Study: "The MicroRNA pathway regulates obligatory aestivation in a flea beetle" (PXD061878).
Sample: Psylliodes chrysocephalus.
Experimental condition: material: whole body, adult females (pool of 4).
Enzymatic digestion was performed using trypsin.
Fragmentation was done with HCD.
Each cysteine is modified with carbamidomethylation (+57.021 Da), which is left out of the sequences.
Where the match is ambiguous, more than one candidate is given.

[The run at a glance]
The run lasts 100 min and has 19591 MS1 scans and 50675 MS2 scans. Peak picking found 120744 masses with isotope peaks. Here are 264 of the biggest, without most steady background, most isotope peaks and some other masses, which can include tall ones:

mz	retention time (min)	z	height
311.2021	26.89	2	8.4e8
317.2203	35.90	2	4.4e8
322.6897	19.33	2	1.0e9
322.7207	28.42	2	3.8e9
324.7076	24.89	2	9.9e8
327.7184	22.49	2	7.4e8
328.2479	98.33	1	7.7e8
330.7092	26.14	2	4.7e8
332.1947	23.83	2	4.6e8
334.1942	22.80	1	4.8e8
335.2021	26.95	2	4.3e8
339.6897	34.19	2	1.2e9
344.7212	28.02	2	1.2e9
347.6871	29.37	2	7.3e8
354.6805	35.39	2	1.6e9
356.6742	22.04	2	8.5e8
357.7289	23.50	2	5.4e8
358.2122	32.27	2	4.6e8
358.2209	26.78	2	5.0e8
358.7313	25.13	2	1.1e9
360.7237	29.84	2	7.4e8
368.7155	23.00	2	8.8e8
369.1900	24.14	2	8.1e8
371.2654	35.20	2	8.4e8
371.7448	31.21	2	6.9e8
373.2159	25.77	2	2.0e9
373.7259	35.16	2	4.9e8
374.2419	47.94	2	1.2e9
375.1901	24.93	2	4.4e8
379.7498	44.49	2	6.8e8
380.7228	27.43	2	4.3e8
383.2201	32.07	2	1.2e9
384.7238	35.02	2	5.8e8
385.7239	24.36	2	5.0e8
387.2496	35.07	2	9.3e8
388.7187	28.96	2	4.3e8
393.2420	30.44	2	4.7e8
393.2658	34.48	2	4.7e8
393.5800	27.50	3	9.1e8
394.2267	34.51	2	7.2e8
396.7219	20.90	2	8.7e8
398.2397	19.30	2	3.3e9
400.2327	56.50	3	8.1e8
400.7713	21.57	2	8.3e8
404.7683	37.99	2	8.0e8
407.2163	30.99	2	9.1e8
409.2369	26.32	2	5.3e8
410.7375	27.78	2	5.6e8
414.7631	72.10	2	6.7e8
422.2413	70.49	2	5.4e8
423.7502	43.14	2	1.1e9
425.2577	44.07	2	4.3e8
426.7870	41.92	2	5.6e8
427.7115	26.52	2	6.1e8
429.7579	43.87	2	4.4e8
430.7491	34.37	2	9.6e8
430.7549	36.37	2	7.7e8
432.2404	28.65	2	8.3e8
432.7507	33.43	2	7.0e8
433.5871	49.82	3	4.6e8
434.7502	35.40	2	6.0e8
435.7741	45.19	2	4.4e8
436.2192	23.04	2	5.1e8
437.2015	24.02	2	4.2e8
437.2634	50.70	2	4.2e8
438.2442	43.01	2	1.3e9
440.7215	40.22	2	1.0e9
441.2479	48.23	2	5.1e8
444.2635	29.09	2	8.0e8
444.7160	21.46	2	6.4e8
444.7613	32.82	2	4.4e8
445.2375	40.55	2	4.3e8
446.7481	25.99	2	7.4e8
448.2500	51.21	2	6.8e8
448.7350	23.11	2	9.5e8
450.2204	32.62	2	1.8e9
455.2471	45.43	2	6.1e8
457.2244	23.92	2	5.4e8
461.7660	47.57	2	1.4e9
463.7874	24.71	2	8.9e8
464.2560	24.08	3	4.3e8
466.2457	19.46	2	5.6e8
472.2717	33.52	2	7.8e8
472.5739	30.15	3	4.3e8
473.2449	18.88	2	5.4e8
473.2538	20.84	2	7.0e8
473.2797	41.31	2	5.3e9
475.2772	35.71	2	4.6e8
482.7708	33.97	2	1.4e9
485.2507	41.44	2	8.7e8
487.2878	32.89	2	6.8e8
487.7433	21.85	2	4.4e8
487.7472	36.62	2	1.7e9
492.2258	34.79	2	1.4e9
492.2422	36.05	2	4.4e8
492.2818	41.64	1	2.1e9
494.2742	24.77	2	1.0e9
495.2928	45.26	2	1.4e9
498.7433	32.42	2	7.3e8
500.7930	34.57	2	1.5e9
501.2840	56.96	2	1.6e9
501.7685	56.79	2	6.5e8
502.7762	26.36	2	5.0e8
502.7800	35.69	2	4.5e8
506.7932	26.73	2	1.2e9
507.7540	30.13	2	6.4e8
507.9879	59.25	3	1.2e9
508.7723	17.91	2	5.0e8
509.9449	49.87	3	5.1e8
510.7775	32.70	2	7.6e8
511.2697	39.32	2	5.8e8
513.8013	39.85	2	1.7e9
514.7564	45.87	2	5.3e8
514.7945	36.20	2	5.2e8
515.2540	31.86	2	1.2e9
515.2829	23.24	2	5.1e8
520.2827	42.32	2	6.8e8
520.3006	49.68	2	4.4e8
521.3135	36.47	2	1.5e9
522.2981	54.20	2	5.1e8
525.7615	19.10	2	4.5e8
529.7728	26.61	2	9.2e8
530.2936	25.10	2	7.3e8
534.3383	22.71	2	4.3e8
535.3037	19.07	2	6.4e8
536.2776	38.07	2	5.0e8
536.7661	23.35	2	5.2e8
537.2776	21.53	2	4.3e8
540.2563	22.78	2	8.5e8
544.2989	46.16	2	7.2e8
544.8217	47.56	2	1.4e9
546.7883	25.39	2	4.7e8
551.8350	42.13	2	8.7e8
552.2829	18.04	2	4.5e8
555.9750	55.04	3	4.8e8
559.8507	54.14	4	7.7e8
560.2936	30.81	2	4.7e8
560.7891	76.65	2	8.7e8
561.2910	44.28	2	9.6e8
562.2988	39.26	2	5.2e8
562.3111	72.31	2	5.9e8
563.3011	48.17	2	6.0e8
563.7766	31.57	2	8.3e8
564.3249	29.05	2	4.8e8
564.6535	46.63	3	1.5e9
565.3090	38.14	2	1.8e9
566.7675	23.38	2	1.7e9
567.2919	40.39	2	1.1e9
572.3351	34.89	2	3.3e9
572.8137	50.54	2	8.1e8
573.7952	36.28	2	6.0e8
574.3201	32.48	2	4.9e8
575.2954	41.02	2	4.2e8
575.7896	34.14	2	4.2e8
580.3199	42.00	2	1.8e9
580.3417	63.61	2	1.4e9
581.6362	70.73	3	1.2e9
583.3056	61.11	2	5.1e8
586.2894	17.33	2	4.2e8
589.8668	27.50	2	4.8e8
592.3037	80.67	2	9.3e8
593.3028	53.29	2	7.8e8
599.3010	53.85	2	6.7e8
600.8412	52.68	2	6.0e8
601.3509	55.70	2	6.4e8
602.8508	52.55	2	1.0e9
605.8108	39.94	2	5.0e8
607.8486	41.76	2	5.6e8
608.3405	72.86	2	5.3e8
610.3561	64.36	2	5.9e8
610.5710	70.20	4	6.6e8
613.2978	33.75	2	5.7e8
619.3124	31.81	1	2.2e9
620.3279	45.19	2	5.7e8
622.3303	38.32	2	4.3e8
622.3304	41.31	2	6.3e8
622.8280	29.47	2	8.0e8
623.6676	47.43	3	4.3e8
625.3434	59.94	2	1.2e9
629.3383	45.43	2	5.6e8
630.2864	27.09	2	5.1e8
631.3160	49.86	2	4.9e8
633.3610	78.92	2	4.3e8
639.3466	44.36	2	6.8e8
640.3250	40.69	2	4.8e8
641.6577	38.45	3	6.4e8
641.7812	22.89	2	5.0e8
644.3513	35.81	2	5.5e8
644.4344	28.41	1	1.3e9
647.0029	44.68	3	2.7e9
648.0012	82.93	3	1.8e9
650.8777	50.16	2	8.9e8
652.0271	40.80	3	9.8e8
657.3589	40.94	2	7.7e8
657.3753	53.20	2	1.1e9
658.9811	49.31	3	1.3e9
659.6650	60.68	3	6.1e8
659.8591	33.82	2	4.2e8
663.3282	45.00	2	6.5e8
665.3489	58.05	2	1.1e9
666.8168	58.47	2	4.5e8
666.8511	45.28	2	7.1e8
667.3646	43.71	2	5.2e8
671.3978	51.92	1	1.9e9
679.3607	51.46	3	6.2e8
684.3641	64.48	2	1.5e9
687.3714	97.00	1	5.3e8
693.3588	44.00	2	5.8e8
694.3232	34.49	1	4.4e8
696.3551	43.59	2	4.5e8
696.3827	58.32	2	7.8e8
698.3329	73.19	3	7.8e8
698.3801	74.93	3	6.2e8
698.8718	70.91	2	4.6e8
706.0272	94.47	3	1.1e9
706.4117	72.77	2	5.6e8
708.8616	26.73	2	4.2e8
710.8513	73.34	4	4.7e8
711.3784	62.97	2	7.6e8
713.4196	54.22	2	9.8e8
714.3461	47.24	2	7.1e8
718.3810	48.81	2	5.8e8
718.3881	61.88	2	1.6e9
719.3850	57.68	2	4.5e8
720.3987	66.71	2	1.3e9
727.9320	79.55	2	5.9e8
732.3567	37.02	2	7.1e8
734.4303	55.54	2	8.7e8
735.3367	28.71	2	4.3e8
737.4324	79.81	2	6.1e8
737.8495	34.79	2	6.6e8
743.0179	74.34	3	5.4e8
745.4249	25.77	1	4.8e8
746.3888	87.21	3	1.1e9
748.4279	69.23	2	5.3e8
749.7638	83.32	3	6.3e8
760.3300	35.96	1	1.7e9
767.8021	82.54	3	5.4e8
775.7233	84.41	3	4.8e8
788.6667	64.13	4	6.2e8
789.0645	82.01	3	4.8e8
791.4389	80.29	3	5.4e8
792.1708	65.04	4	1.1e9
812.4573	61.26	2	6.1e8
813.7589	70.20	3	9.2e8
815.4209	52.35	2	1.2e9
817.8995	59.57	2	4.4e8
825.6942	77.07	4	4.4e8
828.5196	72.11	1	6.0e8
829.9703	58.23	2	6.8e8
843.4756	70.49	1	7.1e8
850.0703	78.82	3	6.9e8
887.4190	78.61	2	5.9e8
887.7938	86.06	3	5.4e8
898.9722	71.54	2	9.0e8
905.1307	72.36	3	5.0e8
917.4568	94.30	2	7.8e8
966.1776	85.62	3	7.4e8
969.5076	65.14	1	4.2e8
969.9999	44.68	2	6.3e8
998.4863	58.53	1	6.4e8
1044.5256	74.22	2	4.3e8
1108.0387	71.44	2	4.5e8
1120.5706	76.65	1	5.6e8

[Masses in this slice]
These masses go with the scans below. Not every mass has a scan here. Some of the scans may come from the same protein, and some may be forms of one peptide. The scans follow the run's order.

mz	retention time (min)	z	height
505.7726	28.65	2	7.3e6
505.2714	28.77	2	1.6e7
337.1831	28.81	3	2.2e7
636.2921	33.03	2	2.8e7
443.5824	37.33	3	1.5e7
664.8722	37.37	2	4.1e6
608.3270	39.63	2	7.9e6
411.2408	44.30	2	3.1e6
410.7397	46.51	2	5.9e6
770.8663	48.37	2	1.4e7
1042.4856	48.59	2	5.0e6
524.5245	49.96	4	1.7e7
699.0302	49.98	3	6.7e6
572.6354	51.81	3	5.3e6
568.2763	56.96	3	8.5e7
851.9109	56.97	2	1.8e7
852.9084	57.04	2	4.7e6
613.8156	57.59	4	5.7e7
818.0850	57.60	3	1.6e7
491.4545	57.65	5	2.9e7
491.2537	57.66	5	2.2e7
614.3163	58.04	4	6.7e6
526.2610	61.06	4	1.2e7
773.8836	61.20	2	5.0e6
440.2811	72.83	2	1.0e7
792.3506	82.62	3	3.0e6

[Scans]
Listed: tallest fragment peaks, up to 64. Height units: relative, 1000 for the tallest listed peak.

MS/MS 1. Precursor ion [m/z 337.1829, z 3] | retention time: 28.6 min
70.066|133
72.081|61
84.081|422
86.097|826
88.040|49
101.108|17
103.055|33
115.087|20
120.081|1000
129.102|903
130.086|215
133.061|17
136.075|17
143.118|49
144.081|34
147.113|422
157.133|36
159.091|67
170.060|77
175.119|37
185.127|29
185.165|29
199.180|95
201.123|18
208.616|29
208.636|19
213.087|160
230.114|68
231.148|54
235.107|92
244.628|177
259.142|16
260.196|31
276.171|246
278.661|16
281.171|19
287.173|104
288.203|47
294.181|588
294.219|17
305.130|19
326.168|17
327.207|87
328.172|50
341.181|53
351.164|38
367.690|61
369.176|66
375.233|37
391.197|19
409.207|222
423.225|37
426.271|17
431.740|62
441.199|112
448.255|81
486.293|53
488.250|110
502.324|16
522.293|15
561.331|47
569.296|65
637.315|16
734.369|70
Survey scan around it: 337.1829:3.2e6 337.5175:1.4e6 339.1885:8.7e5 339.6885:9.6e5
Assigned peaks:
147.113: y1 +K
294.181: y2 +F
409.207: y3 +D
522.293: y4 +I
637.315: y5 +D
734.369: y6 +P
367.690: y6++
431.740: y7++ +K
276.171: b2 +FK
488.250: b4 +PD
244.628: b4++
129.102: y1-H2O
130.086: y1-NH3
391.197: y3-H2O
423.225: y7-NH3++
259.142: b2-NH3
213.087: int(PD)
326.168: int(PDI)
341.181: int(KPD)
441.199: int(PDID)
70.066: imm P
84.081: imm K-NH3
86.097: imm L/I
88.040: imm D
101.108: imm K
120.081: imm F
Peptide matches:
1. FKPDIDFK, confident
Protein: Uncharacterized protein (PSYICH_LOCUS7784, A0A9P0GAI8)

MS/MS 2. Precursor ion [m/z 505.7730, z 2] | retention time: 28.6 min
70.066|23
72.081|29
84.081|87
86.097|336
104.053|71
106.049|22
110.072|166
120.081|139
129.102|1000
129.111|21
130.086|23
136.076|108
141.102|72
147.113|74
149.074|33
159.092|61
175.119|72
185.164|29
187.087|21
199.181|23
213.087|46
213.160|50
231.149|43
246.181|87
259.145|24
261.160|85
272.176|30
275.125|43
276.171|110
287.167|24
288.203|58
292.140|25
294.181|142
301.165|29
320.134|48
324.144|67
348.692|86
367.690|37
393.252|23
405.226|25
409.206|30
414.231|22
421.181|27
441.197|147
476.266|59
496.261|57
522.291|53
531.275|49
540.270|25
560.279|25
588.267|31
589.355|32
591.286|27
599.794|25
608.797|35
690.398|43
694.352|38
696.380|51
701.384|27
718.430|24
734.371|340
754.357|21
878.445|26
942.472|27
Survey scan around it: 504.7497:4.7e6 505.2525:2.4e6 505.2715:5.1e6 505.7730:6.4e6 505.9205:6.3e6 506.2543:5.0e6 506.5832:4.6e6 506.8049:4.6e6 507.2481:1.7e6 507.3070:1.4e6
Assigned peaks:
147.113: y1 +K
294.181: y2 +F
409.206: y3 +D
522.291: y4 +I
734.371: y6 +PD
367.690: y6++
276.171: b2 +FK
129.102: y1-H2O
130.086: y1-NH3
259.145: b2-NH3
496.261: parent-H2O++
441.197: int(PDID)
588.267: int(PDIDF)
70.066: imm P
84.081: imm K-NH3
86.097: imm L/I
120.081: imm F
Peptide matches:
1. FKPDIDFK picked at isotope +1, confident
Protein: Uncharacterized protein (PSYICH_LOCUS7784, A0A9P0GAI8)

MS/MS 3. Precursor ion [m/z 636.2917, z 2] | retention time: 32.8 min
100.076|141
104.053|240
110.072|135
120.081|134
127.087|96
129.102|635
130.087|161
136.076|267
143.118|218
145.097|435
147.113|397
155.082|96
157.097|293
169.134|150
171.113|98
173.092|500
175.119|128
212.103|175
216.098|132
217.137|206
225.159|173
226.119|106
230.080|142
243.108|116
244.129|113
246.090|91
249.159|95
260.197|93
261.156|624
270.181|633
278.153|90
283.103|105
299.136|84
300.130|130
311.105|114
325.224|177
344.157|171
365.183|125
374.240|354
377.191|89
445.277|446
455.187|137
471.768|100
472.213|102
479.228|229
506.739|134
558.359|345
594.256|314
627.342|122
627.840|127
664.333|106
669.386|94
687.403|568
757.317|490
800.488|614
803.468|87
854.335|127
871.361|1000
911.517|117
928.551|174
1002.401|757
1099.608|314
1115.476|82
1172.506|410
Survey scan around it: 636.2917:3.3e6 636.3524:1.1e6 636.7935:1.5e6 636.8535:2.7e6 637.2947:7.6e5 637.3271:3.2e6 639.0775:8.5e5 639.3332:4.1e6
Assigned peaks:
147.113: y1 +K
278.153: y2 +M
365.183: y3 +S
479.228: y4 +N
594.256: y5 +D
757.317: y6 +Y
871.361: y7 +N
1002.401: y8 +M
1115.476: y9 +L
1172.506: y10 +G
157.097: b2 +VG
270.181: b3 +L
130.087: y1-NH3
854.335: y7-NH3
129.102: a2
143.118: int(GL-CO)
171.113: int(GL)
246.090: int(MN)
104.053: imm M
136.076: imm Y
Peptide matches:
1. VGLMNYDNSMK, confident
Protein: Uncharacterized protein (PSYICH_LOCUS7784, A0A9P0GAI8)
Probable second peptide in the scan: ATGNQLELALNK, charge 2, m/z 636.35; its peaks: b2 173.092, y2 261.156, b4 344.157, y3 374.240, y4 445.277, b5 472.213, y5 558.359, y6 687.403, y7 800.488, y8 928.551, y10 1099.608

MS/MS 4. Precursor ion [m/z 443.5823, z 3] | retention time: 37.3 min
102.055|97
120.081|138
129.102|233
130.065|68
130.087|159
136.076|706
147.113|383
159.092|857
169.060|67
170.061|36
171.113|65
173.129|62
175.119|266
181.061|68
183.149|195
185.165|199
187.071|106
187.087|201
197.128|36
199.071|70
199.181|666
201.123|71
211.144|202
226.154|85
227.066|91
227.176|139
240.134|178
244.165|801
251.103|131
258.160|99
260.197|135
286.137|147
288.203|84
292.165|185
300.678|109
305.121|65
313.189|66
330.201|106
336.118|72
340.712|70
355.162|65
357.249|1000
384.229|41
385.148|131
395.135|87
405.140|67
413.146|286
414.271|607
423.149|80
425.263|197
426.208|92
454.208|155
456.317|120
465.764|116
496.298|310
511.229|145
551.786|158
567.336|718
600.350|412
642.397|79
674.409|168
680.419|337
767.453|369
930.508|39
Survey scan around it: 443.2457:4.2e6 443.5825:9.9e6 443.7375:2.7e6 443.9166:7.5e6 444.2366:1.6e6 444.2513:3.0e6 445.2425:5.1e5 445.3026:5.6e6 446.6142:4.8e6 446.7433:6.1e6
Assigned peaks:
175.119: y1 +R
288.203: y2 +I
425.263: y3 +H
496.298: y4 +A
567.336: y5 +A
680.419: y6 +L
340.712: y6++
767.453: y7 +S
384.229: y7++
930.508: y8 +Y
465.764: y8++
551.786: y10++ +GD
227.176: b2 +IL
199.181: a2
286.137: int(LGD)
336.118: int(GDY)
423.149: int(GDYS)
136.076: imm Y
Peptide matches:
1. ILGDYSLAAHIR, confident
Protein: Uncharacterized protein (PSYICH_LOCUS7784, A0A9P0GAI8)

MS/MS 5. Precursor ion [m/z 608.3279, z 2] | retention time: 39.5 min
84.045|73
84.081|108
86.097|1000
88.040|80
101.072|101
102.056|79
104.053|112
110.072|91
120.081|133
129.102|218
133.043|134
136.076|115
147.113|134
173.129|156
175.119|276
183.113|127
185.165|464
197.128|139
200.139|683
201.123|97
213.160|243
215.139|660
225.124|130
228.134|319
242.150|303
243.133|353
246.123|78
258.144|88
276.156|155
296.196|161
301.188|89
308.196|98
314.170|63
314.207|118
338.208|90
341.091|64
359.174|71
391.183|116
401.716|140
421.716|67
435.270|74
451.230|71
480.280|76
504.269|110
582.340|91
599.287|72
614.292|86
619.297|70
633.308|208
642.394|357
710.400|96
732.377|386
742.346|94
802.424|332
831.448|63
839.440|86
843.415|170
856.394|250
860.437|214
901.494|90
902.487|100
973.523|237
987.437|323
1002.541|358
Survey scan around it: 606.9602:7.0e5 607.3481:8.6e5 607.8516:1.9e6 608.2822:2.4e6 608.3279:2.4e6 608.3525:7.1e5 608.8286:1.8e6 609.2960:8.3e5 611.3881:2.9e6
Assigned peaks:
147.113: y1 +K
276.156: y2 +E
391.183: y3 +D
504.269: y4 +I
633.308: y5 +E
732.377: y6 +V
860.437: y7 +Q
973.523: y8 +I
243.133: b2 +EI
129.102: y1-H2O
258.144: y2-H2O
843.415: y7-NH3
421.716: y7-H2O++
225.124: b2-H2O
338.208: b3-H2O
102.056: a1
215.139: a2
84.045: imm E-H2O
84.081: imm K-NH3
86.097: imm L/I
88.040: imm D
101.072: imm Q
Peptide matches:
1. EIIQVEIDEK, confident
Protein: Spermidine synthase (PSYICH_LOCUS5013, A0A9P0GBG0)
Probable second peptide in the scan: NLMNQYFER, charge 2, m/z 607.78; its peaks: y1 175.119, b2 228.134, b3 359.174, y3 451.230, y4 614.292, y6 856.394, y7 987.437

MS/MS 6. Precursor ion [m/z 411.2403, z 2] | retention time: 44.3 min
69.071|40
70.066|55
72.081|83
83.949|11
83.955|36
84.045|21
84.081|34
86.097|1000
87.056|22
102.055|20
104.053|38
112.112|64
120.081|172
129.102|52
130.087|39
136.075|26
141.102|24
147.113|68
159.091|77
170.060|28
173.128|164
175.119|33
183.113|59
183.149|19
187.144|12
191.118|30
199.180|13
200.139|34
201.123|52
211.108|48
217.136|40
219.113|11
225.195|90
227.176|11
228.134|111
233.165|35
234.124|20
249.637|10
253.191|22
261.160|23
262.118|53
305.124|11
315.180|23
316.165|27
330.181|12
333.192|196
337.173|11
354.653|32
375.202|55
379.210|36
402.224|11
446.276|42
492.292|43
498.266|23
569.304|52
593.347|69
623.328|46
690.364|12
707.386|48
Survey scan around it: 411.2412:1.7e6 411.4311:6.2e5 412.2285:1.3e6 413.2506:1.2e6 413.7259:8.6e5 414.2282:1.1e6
Assigned peaks:
147.113: y1 +K
261.160: y2 +N
446.276: y4 +KG
593.347: y5 +F
707.386: y6 +N
228.134: b2 +IN
375.202: b3 +F
129.102: y1-H2O
130.087: y1-NH3
690.364: y6-NH3
211.108: b2-NH3
200.139: a2
402.224: parent-NH3++
234.124: int(NF-CO)
262.118: int(NF)
333.192: int(FKG)
84.081: imm K-NH3
86.097: imm L/I
87.056: imm N
120.081: imm F
Peptide matches:
1. INFKGNK picked at isotope +1, probable
Protein: Protein phosphatase 1 regulatory subunit 37 (PSYICH_LOCUS4542, A0A9P0G694)

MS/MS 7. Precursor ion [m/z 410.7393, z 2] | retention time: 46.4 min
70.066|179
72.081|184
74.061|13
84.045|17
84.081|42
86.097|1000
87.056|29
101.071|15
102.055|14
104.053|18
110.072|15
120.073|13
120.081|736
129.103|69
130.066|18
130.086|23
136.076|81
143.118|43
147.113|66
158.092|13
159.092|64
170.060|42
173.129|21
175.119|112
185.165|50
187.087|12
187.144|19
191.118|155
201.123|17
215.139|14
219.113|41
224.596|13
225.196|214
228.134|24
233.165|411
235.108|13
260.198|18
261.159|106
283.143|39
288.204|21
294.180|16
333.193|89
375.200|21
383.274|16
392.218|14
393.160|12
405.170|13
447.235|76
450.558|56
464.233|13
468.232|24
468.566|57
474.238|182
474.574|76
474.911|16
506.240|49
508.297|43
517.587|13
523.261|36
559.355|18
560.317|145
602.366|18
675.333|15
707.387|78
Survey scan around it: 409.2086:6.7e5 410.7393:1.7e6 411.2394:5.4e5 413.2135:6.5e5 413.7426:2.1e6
Assigned peaks:
147.113: y1 +K
261.159: y2 +N
707.387: y6
228.134: b2 +IN
375.200: b3 +F
560.317: b5 +KG
129.103: y1-H2O
130.086: y1-NH3
333.193: int(FKG)
447.235: int(NFKG)
84.081: imm K-NH3
86.097: imm L/I
87.056: imm N
120.081: imm F
Peptide matches:
1. INFKGNK, unlikely
Protein: Protein phosphatase 1 regulatory subunit 37 (PSYICH_LOCUS4542, A0A9P0G694), if the peptide is right

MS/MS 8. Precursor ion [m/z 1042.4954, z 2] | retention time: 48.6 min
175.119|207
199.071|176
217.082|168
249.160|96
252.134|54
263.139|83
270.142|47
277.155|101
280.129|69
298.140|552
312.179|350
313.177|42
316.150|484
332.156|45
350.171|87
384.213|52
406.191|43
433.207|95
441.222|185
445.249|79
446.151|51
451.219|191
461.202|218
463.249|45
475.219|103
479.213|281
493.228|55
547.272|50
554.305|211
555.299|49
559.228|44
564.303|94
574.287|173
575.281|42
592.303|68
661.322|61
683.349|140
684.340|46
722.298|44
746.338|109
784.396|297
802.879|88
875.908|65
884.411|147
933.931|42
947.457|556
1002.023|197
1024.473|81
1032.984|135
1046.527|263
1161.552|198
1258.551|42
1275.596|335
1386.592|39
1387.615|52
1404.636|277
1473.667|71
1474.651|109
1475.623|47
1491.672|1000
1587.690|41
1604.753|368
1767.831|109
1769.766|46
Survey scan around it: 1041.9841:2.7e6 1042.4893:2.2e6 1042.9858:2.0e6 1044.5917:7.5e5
Assigned peaks: nothing assigned
Peptide matches: not identified
Some peaks fit a peptide that may have been co-isolated: ESVYLSENDVYTELEHR, charge 2, m/z 1041.99; its peaks: y1 175.119, b2 217.082, y2 312.179, b3 316.150, y3 441.222, b4 479.213, y4 554.305, y5 683.349, y6 784.396, y7 947.457, y8 1046.527, y9 1161.552, y10 1275.596, y11 1404.636, y12 1491.672, y13 1604.753

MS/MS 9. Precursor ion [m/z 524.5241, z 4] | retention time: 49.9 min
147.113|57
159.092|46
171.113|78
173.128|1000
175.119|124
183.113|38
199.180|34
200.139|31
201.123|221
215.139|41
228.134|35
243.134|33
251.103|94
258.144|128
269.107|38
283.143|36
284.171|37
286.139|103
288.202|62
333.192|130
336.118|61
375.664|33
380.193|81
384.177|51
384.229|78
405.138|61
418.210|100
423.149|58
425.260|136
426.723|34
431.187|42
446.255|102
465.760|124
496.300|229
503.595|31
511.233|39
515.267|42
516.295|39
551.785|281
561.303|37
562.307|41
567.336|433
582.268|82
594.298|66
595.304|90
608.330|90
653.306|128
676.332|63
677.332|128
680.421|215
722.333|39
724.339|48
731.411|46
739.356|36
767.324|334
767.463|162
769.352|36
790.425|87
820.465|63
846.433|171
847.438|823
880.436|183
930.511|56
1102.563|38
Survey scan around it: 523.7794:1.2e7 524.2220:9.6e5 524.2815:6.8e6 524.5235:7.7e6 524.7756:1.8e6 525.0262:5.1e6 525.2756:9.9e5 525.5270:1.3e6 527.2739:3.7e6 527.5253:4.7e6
Relative to scan 4, this peptide measures about 766.34 Da heavier. Recurring here: that scan's y3, y4, y5, y6, y7++, y8, y8++ and y10++.
Assigned peaks:
175.119: y1 +R
288.202: y2 +I
425.260: y3 +H
496.300: y4 +A
567.336: y5 +A
284.171: y5++
680.421: y6 +L
384.229: y7++ +S
930.511: y8 +Y
465.760: y8++
1102.563: y10 +GD
551.785: y10++
608.330: y11++ +L
243.134: b2 +LE
380.193: b3 +H
511.233: b4 +M
582.268: b5 +A
653.306: b6 +A
384.177: b7++ +N
880.436: b8 +I
375.664: b7-NH3++
215.139: a2
286.139: int(LGD)
336.118: int(GDY)
423.149: int(GDYS)
Peptide matches:
1. LEHMAANILGDYSLAAHIR, confident
Protein: Uncharacterized protein (PSYICH_LOCUS7784, A0A9P0GAI8)

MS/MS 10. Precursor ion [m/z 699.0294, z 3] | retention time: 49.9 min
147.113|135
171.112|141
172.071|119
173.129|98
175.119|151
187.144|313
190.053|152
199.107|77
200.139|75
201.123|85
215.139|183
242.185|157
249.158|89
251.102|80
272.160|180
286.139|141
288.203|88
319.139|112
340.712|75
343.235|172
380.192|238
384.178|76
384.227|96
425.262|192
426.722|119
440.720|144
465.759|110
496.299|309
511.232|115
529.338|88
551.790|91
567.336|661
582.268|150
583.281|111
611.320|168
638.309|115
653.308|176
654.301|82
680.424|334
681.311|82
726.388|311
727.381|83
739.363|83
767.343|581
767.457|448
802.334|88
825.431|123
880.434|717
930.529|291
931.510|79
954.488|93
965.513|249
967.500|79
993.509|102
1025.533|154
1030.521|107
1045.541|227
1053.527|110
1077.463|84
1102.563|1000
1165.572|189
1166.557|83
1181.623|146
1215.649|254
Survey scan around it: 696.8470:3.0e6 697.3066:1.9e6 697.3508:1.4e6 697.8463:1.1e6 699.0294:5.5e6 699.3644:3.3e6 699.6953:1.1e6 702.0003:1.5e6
The same neutral mass as scan 9, in a different charge state and at about the same time. The peaks in common include that scan's y4, y5, y6, y7++, y8, y8++, y10 and y10++.
Assigned peaks:
175.119: y1 +R
288.203: y2 +I
425.262: y3 +H
496.299: y4 +A
567.336: y5 +A
680.424: y6 +L
340.712: y6++
767.457: y7 +S
384.227: y7++
930.529: y8 +Y
465.759: y8++
1045.541: y9 +D
1102.563: y10 +G
551.790: y10++
1215.649: y11 +L
380.192: b3 +LEH
511.232: b4 +M
582.268: b5 +A
653.308: b6 +A
767.343: b7 +N
384.178: b7++
880.434: b8 +I
440.720: b8++
993.509: b9 +L
1165.572: b11 +GD
583.281: b11++
215.139: a2
171.112: int(LG)
173.129: int(SL-CO)
201.123: int(SL)
251.102: int(YS)
272.160: int(SLA)
286.139: int(LGD)
Peptide matches:
1. LEHMAANILGDYSLAAHIR, confident
Protein: Uncharacterized protein (PSYICH_LOCUS7784, A0A9P0GAI8)

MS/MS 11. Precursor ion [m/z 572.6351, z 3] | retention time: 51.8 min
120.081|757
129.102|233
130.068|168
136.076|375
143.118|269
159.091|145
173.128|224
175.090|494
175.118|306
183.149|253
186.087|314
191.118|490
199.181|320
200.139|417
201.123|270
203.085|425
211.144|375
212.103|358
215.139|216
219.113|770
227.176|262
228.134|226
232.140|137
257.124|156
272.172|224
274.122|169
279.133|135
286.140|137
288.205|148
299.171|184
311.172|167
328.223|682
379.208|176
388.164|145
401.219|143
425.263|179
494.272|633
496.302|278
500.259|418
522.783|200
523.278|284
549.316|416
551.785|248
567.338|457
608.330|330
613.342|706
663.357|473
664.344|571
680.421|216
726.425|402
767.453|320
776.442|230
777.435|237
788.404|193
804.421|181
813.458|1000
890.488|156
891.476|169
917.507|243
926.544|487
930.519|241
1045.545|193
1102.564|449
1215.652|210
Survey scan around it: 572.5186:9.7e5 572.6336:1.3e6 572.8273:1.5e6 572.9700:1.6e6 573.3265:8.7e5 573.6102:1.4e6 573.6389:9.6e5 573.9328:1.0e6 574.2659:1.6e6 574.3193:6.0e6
Against scan 10, the neutral mass is about 379.18 Da lighter. Recurring here: scan 10's y5, y6, y7, y8, y9, y10, y10++ and y11. Shifted by that mass: that scan's b5 to 203.085 (b2 here), b6 to 274.122 (b3 here), b7 to 388.164 (b4 here).
Assigned peaks:
175.118: y1 +R
288.205: y2 +I
425.263: y3 +H
496.302: y4 +A
567.338: y5 +A
680.421: y6 +L
767.453: y7 +S
930.519: y8 +Y
1045.545: y9 +D
523.278: y9++
1102.564: y10 +G
551.785: y10++
1215.652: y11 +L
608.330: y11++
203.085: b2 +MA
274.122: b3 +A
388.164: b4 +N
175.090: a2
257.124: int(AAN)
286.140: int(LGD)
299.171: int(ANI)
136.076: imm Y
Peptide matches:
1. MAANILGDYSLAAHIR, confident
Protein: Uncharacterized protein (PSYICH_LOCUS7784, A0A9P0GAI8)

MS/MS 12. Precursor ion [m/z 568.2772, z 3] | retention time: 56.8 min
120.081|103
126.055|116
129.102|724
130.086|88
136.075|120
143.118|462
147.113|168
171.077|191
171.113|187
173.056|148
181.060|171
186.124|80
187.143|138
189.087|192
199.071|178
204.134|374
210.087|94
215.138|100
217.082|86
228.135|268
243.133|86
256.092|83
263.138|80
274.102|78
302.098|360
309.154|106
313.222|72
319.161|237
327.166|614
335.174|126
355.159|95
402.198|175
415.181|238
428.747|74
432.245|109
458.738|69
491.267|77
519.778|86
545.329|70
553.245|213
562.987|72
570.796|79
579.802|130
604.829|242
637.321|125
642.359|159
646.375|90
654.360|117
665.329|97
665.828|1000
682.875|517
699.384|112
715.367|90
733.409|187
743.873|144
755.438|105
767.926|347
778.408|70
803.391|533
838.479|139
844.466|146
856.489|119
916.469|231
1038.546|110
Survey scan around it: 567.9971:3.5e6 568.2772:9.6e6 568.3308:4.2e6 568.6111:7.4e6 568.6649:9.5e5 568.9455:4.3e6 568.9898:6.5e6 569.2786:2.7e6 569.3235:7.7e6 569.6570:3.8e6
Assigned peaks:
147.113: y1 +K
204.134: y2 +G
335.174: y3 +M
553.245: y5 +SM
803.391: y7 +HL
402.198: y7++
916.469: y8 +I
458.738: y8++
579.802: y10++ +EL
637.321: y11++ +D
665.828: y12++ +G
715.367: y13++ +V
743.873: y14++ +G
217.082: b2 +ES
274.102: b3 +G
129.102: y1-H2O
130.086: y1-NH3
186.124: y2-H2O
570.796: y10-H2O++
199.071: b2-H2O
256.092: b3-H2O
355.159: b4-H2O
189.087: a2
302.098: int(GDE)
415.181: int(GDEL)
Peptide matches:
1. ESGVGDELIHLSMMGK, confident
Protein: Uncharacterized protein (PSYICH_LOCUS7784, A0A9P0GAI8)

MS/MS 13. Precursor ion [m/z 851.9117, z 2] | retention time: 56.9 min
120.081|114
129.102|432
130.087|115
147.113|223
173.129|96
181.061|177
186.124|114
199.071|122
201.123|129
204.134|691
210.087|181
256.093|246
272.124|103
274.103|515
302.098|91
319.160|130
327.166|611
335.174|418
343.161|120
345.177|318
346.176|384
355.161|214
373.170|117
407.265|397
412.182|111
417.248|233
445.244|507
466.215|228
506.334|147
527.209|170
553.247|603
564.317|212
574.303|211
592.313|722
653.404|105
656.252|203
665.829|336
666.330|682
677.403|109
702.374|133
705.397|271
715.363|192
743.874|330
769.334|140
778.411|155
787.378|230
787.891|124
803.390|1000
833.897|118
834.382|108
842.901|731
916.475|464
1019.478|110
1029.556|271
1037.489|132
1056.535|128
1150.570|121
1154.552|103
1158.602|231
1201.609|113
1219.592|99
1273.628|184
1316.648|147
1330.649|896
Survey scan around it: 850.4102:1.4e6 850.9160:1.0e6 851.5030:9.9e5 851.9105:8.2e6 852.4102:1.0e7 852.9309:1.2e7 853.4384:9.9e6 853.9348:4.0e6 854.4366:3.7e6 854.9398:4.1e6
Same neutral mass as scan 12, at another charge and at about the same time. The peaks in common include scan 12's y2, y3, y5, y7, y8, y12++, y13++ and y14++.
Assigned peaks:
147.113: y1 +K
204.134: y2 +G
335.174: y3 +M
466.215: y4 +M
553.247: y5 +S
666.330: y6 +L
803.390: y7 +H
916.475: y8 +I
1029.556: y9 +L
1158.602: y10 +E
1273.628: y11 +D
1330.649: y12 +G
665.829: y12++
715.363: y13++ +V
743.874: y14++ +G
274.103: b3 +ESG
373.170: b4 +V
1037.489: b10
1150.570: b11 +L
129.102: y1-H2O
130.087: y1-NH3
186.124: y2-H2O
199.071: b2-H2O
256.093: b3-H2O
355.161: b4-H2O
412.182: b5-H2O
527.209: b6-H2O
656.252: b7-H2O
769.334: b8-H2O
1019.478: b10-H2O
1219.592: b12-H2O
345.177: a4
842.901: parent-H2O++
173.129: int(LS-CO)
201.123: int(LS)
272.124: int(VGD)
302.098: int(GDE)
Peptide matches:
1. ESGVGDELIHLSMMGK, confident
Protein: Uncharacterized protein (PSYICH_LOCUS7784, A0A9P0GAI8)

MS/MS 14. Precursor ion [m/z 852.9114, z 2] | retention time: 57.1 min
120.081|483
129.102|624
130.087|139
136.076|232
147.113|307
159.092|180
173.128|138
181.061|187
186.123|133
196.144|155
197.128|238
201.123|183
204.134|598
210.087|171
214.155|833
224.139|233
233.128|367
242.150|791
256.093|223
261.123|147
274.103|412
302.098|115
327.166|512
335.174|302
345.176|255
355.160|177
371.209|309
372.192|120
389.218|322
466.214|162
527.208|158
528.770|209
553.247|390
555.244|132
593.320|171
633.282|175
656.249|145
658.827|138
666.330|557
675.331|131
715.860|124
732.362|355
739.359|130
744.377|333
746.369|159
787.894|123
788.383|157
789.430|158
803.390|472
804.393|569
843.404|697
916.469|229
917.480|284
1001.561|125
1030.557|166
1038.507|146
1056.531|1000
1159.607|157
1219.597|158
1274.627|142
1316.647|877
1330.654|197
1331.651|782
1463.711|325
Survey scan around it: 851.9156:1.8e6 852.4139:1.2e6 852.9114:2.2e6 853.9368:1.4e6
Assigned peaks:
147.113: y1 +K
204.134: y2 +G
335.174: y3 +M
466.214: y4 +M
553.247: y5 +S
666.330: y6 +L
803.390: y7 +H
916.469: y8 +I
1330.654: y12
274.103: b3 +ESG
129.102: y1-H2O
130.087: y1-NH3
186.123: y2-H2O
256.093: b3-H2O
355.160: b4-H2O
527.208: b6-H2O
656.249: b7-H2O
1219.597: b12-H2O
843.404: parent-NH3++
302.098: int(GDE)
804.393: y7 isotope
917.480: y8 isotope
1331.651: y12 isotope
Peptide matches:
1. ESGVGDELIHLSMMGK picked at isotope +2, confident
Protein: Uncharacterized protein (PSYICH_LOCUS7784, A0A9P0GAI8)

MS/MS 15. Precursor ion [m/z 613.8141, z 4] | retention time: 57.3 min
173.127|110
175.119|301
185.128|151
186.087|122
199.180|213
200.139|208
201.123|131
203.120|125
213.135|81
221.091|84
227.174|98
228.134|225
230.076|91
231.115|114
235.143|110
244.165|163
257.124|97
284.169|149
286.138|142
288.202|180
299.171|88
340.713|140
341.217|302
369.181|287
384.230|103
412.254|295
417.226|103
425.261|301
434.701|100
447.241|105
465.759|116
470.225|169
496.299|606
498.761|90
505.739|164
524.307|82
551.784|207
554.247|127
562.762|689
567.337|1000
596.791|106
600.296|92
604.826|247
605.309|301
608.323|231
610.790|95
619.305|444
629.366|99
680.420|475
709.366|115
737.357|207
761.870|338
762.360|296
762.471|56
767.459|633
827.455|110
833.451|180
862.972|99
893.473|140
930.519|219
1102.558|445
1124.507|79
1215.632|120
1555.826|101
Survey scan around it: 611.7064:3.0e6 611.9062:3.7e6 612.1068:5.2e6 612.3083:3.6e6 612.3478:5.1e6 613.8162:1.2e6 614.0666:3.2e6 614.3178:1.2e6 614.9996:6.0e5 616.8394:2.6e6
Relative to scan 9, the neutral mass is about 357.16 Da heavier. Recurring here: scan 9's y5++, y6, y7++, y8, y8++, y10, y10++ and y11++. Moved by the same mass, divided by the ion's charge: that scan's b2 to 600.296 (b5 here), b3 to 737.357 (b6 here), b7++ to 562.762 (b10++ here).
Assigned peaks:
175.119: y1 +R
288.202: y2 +I
425.261: y3 +H
213.135: y3++
496.299: y4 +A
567.337: y5 +A
284.169: y5++
680.420: y6 +L
340.713: y6++
767.459: y7 +S
384.230: y7++
930.519: y8 +Y
465.759: y8++
1102.558: y10 +GD
551.784: y10++
1215.632: y11 +L
608.323: y11++
230.076: b2 +ND
600.296: b5 +KLE
737.357: b6 +H
369.181: b6++
434.701: b7++ +M
470.225: b8++ +A
505.739: b9++ +A
1124.507: b10 +N
562.762: b10++
619.305: b11++ +I
761.870: b14++ +LGD
554.247: b10-NH3++
610.790: b11-NH3++
709.366: a6
173.127: int(SL-CO)
185.128: int(LA)
186.087: int(AN)
199.180: int(IL-CO)
200.139: int(NI-CO)
201.123: int(SL)
227.174: int(IL)
228.134: int(NI)
257.124: int(AAN)
286.138: int(LGD)
299.171: int(ANI)
341.217: int(NIL)
412.254: int(ANIL)
Peptide matches:
1. NDKLEHMAANILGDYSLAAHIR, confident
Protein: Uncharacterized protein (PSYICH_LOCUS7784, A0A9P0GAI8)

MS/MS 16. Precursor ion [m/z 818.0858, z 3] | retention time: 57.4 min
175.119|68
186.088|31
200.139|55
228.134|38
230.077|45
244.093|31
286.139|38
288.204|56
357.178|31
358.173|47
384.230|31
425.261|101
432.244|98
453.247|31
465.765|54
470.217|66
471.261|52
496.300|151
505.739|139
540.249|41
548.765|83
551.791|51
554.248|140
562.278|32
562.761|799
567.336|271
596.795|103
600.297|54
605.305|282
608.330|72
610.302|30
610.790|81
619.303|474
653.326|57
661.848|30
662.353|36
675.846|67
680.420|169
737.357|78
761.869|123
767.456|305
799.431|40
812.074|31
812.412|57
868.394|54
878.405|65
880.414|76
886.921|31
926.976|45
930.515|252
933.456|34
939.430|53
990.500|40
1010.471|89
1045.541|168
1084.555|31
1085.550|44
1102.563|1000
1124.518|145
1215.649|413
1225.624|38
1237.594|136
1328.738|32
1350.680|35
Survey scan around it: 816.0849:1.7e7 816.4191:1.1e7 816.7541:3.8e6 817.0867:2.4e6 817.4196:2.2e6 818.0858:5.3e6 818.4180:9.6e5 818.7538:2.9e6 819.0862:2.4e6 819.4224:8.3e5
Same neutral mass as scan 15, in a different charge state and at about the same time. Shared peaks include scan 15's y7, y7++, y8, y8++, y10, y10++, y11 and y11++.
Assigned peaks:
175.119: y1 +R
288.204: y2 +I
425.261: y3 +H
496.300: y4 +A
567.336: y5 +A
680.420: y6 +L
767.456: y7 +S
384.230: y7++
930.515: y8 +Y
465.765: y8++
1045.541: y9 +D
1102.563: y10 +G
551.791: y10++
1215.649: y11 +L
608.330: y11++
1328.738: y12 +I
926.976: y17++
230.077: b2 +ND
358.173: b3 +K
471.261: b4 +L
600.297: b5 +E
737.357: b6 +H
868.394: b7 +M
939.430: b8 +A
470.217: b8++
1010.471: b9 +A
505.739: b9++
1124.518: b10 +N
562.761: b10++
1237.594: b11 +I
619.303: b11++
1350.680: b12 +L
675.846: b12++
761.869: b14++ +GD
886.921: b16++ +YS
1084.555: y10-H2O
1085.550: y10-NH3
453.247: b4-H2O
554.248: b10-NH3++
610.302: b11-H2O++
610.790: b11-NH3++
878.405: b16-NH3++
812.074: parent-H2O+++
812.412: parent-NH3+++
186.088: int(AN)
200.139: int(NI-CO)
228.134: int(NI)
286.139: int(LGD)
Peptide matches:
1. NDKLEHMAANILGDYSLAAHIR, confident
Protein: Uncharacterized protein (PSYICH_LOCUS7784, A0A9P0GAI8)

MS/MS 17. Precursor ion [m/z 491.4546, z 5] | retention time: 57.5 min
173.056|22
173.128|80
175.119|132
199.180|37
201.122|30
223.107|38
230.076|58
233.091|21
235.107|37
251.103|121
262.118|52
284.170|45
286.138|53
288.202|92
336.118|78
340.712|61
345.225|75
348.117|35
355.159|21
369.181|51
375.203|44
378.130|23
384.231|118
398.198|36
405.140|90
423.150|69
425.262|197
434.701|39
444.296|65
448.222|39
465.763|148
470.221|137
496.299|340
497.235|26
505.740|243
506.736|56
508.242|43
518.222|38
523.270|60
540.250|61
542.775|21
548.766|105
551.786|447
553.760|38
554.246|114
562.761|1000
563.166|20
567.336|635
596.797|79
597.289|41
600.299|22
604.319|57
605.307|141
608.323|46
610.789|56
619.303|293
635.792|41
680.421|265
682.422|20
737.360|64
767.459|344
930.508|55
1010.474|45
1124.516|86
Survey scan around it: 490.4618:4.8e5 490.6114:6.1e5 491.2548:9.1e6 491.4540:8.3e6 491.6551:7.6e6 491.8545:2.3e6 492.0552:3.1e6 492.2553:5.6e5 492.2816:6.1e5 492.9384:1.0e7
Assigned peaks:
175.119: y1 +R
288.202: y2 +I
425.262: y3 +H
496.299: y4 +A
567.336: y5 +A
284.170: y5++
680.421: y6 +L
340.712: y6++
767.459: y7 +S
384.231: y7++
930.508: y8 +Y
465.763: y8++
523.270: y9++ +D
551.786: y10++ +G
608.323: y11++ +L
230.076: b2 +ND
600.299: b5 +KLE
737.360: b6 +H
369.181: b6++
434.701: b7++ +M
470.221: b8++ +A
1010.474: b9 +A
505.740: b9++
1124.516: b10 +N
562.761: b10++
619.303: b11++ +I
508.242: b14+++ +LGD
542.775: y10-H2O++
497.235: b9-NH3++
553.760: b10-H2O++
554.246: b10-NH3++
610.789: b11-NH3++
173.056: int(GD)
173.128: int(SL-CO)
201.122: int(SL)
223.107: int(YS-CO)
233.091: int(YS-H2O)
251.103: int(YS)
286.138: int(LGD)
336.118: int(GDY)
423.150: int(GDYS)
Peptide matches:
1. NDKLEHMAANILGDYSLAAHIR picked at isotope +1, confident
Protein: Uncharacterized protein (PSYICH_LOCUS7784, A0A9P0GAI8)

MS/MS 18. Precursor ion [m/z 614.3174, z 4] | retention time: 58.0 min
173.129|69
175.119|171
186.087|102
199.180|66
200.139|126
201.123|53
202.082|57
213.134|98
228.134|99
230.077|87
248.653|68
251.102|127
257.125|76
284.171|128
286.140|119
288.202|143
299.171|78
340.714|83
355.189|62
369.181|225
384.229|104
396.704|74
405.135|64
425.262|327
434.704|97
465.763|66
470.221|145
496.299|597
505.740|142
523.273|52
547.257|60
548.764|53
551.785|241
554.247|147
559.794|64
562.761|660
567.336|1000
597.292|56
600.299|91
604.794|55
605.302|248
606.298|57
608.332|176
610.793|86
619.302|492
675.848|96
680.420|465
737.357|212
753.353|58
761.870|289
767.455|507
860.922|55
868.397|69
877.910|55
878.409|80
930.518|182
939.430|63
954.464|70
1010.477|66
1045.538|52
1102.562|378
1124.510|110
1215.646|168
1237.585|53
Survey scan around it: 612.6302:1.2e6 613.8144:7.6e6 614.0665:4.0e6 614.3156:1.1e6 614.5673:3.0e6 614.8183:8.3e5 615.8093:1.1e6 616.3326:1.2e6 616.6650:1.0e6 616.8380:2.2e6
Assigned peaks:
175.119: y1 +R
288.202: y2 +I
425.262: y3 +H
213.134: y3++
496.299: y4 +A
248.653: y4++
567.336: y5 +A
284.171: y5++
680.420: y6 +L
340.714: y6++
767.455: y7 +S
384.229: y7++
930.518: y8 +Y
465.763: y8++
1045.538: y9 +D
523.273: y9++
1102.562: y10 +G
551.785: y10++
1215.646: y11 +L
608.332: y11++
230.077: b2 +ND
600.299: b5 +KLE
737.357: b6 +H
369.181: b6++
868.397: b7 +M
434.704: b7++
939.430: b8 +A
470.221: b8++
1010.477: b9 +A
505.740: b9++
1124.510: b10 +N
562.761: b10++
619.302: b11++ +I
675.848: b12++ +L
761.870: b14++ +GD
554.247: b10-NH3++
610.793: b11-NH3++
753.353: b14-NH3++
877.910: b16-H2O++
878.409: b16-NH3++
202.082: a2
173.129: int(SL-CO)
186.087: int(AN)
200.139: int(NI-CO)
201.123: int(SL)
228.134: int(NI)
251.102: int(YS)
257.125: int(AAN)
286.140: int(LGD)
299.171: int(ANI)
Peptide matches:
1. NDKLEHMAANILGDYSLAAHIR picked at isotope +2, confident
Protein: Uncharacterized protein (PSYICH_LOCUS7784, A0A9P0GAI8)

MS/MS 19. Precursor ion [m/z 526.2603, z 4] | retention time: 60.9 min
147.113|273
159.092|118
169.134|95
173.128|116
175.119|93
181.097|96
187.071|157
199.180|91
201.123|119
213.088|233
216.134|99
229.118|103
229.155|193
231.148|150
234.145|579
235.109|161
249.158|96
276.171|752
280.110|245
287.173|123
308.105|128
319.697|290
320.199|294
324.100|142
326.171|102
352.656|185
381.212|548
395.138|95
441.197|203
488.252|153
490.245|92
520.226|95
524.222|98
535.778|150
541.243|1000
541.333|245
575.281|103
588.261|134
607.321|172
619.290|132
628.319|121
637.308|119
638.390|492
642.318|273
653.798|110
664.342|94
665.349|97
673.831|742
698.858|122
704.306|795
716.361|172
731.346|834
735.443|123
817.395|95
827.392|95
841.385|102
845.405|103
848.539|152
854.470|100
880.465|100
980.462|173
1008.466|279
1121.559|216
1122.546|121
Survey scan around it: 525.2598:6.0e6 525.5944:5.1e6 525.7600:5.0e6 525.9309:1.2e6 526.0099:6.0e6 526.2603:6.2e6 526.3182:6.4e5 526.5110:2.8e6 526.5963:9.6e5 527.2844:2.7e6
Assigned peaks:
147.113: y1 +K
234.145: y2 +S
381.212: y3 +F
541.243: y4 +C
704.306: y5 +Y
352.656: y5++
817.395: y6 +L
980.462: y7 +Y
276.171: b2 +FK
488.252: b4 +PD
716.361: b6 +ID
642.318: b10++
698.858: b11++ +L
216.134: y2-H2O
524.222: y4-NH3
326.171: int(PDI)
395.138: int(CFS)
441.197: int(PDID)
Peptide matches:
1. FKPDIDFKEYLYCFSK picked at isotope +2, confident
Protein: Uncharacterized protein (PSYICH_LOCUS7784, A0A9P0GAI8)

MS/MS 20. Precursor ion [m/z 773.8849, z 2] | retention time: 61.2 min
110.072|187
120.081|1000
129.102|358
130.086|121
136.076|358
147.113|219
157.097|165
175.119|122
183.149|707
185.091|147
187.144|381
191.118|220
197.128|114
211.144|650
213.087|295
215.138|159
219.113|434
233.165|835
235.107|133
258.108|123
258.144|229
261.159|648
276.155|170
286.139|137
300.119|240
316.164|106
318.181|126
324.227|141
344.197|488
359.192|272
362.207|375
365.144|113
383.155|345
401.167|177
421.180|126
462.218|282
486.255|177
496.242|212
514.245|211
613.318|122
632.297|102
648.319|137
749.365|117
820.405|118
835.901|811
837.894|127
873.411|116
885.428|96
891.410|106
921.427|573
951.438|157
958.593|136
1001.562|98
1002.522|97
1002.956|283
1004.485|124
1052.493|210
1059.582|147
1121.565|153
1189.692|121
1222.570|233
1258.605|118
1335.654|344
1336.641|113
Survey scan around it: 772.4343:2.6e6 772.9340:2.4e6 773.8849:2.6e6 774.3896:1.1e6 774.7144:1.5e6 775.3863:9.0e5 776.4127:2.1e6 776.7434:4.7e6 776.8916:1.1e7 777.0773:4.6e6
Assigned peaks: nothing assigned
Peptide matches: no peptide assigned

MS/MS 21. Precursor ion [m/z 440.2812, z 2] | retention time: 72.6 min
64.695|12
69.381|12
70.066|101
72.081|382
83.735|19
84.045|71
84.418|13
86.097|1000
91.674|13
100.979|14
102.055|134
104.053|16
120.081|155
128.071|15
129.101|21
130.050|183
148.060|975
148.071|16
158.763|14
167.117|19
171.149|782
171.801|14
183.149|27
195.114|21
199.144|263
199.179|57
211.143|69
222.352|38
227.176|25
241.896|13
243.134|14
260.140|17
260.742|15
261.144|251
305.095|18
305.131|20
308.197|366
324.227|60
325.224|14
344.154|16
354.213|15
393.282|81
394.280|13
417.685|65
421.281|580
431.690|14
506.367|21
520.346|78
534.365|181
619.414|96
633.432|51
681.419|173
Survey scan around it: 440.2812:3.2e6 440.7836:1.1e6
Assigned peaks: nothing assigned
Peptide matches: no reliable match

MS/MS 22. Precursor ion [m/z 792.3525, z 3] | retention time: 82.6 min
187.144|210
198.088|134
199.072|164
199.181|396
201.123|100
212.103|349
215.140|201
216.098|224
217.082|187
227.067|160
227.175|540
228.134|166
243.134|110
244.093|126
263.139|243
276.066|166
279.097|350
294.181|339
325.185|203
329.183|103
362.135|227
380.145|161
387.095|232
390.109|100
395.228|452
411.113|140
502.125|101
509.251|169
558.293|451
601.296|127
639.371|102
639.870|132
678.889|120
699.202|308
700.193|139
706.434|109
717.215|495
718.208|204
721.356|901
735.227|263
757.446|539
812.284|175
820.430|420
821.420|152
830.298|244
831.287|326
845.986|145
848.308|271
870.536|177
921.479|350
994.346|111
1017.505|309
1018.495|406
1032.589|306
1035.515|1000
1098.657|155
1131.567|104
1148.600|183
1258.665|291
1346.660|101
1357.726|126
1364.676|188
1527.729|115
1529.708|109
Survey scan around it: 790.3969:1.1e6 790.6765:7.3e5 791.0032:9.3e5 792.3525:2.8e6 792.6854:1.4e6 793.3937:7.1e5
Assigned peaks:
294.181: y2 +FK
395.228: y3 +T
558.293: y4 +Y
721.356: y5 +Y
820.430: y6 +V
921.479: y7 +T
1035.515: y8 +N
1148.600: y9 +L
1364.676: y11 +DT
1527.729: y12 +Y
735.227: b6
848.308: b7 +L
1017.505: y8-H2O
1018.495: y8-NH3
509.251: y8-H2O++
1131.567: y9-NH3
1346.660: y11-H2O
227.067: b2-H2O
387.095: b3-H2O
502.125: b4-H2O
717.215: b6-H2O
718.208: b6-NH3
830.298: b7-H2O
831.287: b7-NH3
994.346: b8-NH3
217.082: a2
187.144: int(TL-CO)
198.088: int(NT-H2O)
201.123: int(TV)
215.140: int(TL)
216.098: int(NT)
228.134: int(LN)
263.139: int(VY)
276.066: int(DC)
279.097: int(YD)
329.183: int(NTL)
362.135: int(YDT-H2O)
380.145: int(YDT)
390.109: int(CDN)
Peptide matches:
1. EDCDNTLYDTLNTVYYTFK, confident
Protein: Uncharacterized protein (PSYICH_LOCUS7784, A0A9P0GAI8)

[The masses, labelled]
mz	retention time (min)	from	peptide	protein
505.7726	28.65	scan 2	FKPDIDFK picked at isotope +1	Uncharacterized protein (A0A9P0GAI8)
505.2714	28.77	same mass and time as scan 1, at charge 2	FKPDIDFK	Uncharacterized protein (A0A9P0GAI8)
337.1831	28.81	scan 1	FKPDIDFK	Uncharacterized protein (A0A9P0GAI8)
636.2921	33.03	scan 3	VGLMNYDNSMK	Uncharacterized protein (A0A9P0GAI8)
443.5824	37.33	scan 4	ILGDYSLAAHIR	Uncharacterized protein (A0A9P0GAI8)
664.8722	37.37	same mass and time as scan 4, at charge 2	ILGDYSLAAHIR	Uncharacterized protein (A0A9P0GAI8)
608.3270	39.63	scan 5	EIIQVEIDEK	Spermidine synthase (A0A9P0GBG0)
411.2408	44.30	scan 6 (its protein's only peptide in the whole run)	INFKGNK picked at isotope +1	Protein phosphatase 1 regulatory subunit 37 (A0A9P0G694) (rests on one peptide)
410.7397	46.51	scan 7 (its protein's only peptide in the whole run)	INFKGNK (only a guess)	Protein phosphatase 1 regulatory subunit 37 (A0A9P0G694), if the peptide is right (rests on one peptide)
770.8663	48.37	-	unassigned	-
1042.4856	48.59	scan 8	unassigned	-
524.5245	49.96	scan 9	LEHMAANILGDYSLAAHIR	Uncharacterized protein (A0A9P0GAI8)
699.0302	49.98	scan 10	LEHMAANILGDYSLAAHIR	Uncharacterized protein (A0A9P0GAI8)
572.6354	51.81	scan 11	MAANILGDYSLAAHIR	Uncharacterized protein (A0A9P0GAI8)
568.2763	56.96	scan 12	ESGVGDELIHLSMMGK	Uncharacterized protein (A0A9P0GAI8)
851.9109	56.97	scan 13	ESGVGDELIHLSMMGK	Uncharacterized protein (A0A9P0GAI8)
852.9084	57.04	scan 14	ESGVGDELIHLSMMGK picked at isotope +2	Uncharacterized protein (A0A9P0GAI8)
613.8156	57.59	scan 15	NDKLEHMAANILGDYSLAAHIR	Uncharacterized protein (A0A9P0GAI8)
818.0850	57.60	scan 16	NDKLEHMAANILGDYSLAAHIR	Uncharacterized protein (A0A9P0GAI8)
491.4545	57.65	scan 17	NDKLEHMAANILGDYSLAAHIR picked at isotope +1	Uncharacterized protein (A0A9P0GAI8)
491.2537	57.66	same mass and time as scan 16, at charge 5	NDKLEHMAANILGDYSLAAHIR	Uncharacterized protein (A0A9P0GAI8)
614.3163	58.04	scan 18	NDKLEHMAANILGDYSLAAHIR picked at isotope +2	Uncharacterized protein (A0A9P0GAI8)
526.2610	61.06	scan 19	FKPDIDFKEYLYCFSK picked at isotope +2	Uncharacterized protein (A0A9P0GAI8)
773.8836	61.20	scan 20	unassigned	-
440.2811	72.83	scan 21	unassigned	-
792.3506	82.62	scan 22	EDCDNTLYDTLNTVYYTFK	Uncharacterized protein (A0A9P0GAI8)

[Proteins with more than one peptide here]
- Scans 1, 2, 3, 4, 9, 10, 11, 12, 13, 14, 15, 16, 17, 18, 19 and 22: 9 peptides of Uncharacterized protein (PSYICH_LOCUS7784, A0A9P0GAI8). These scans cover residues 44-75 and 77-128 of its 162 residues.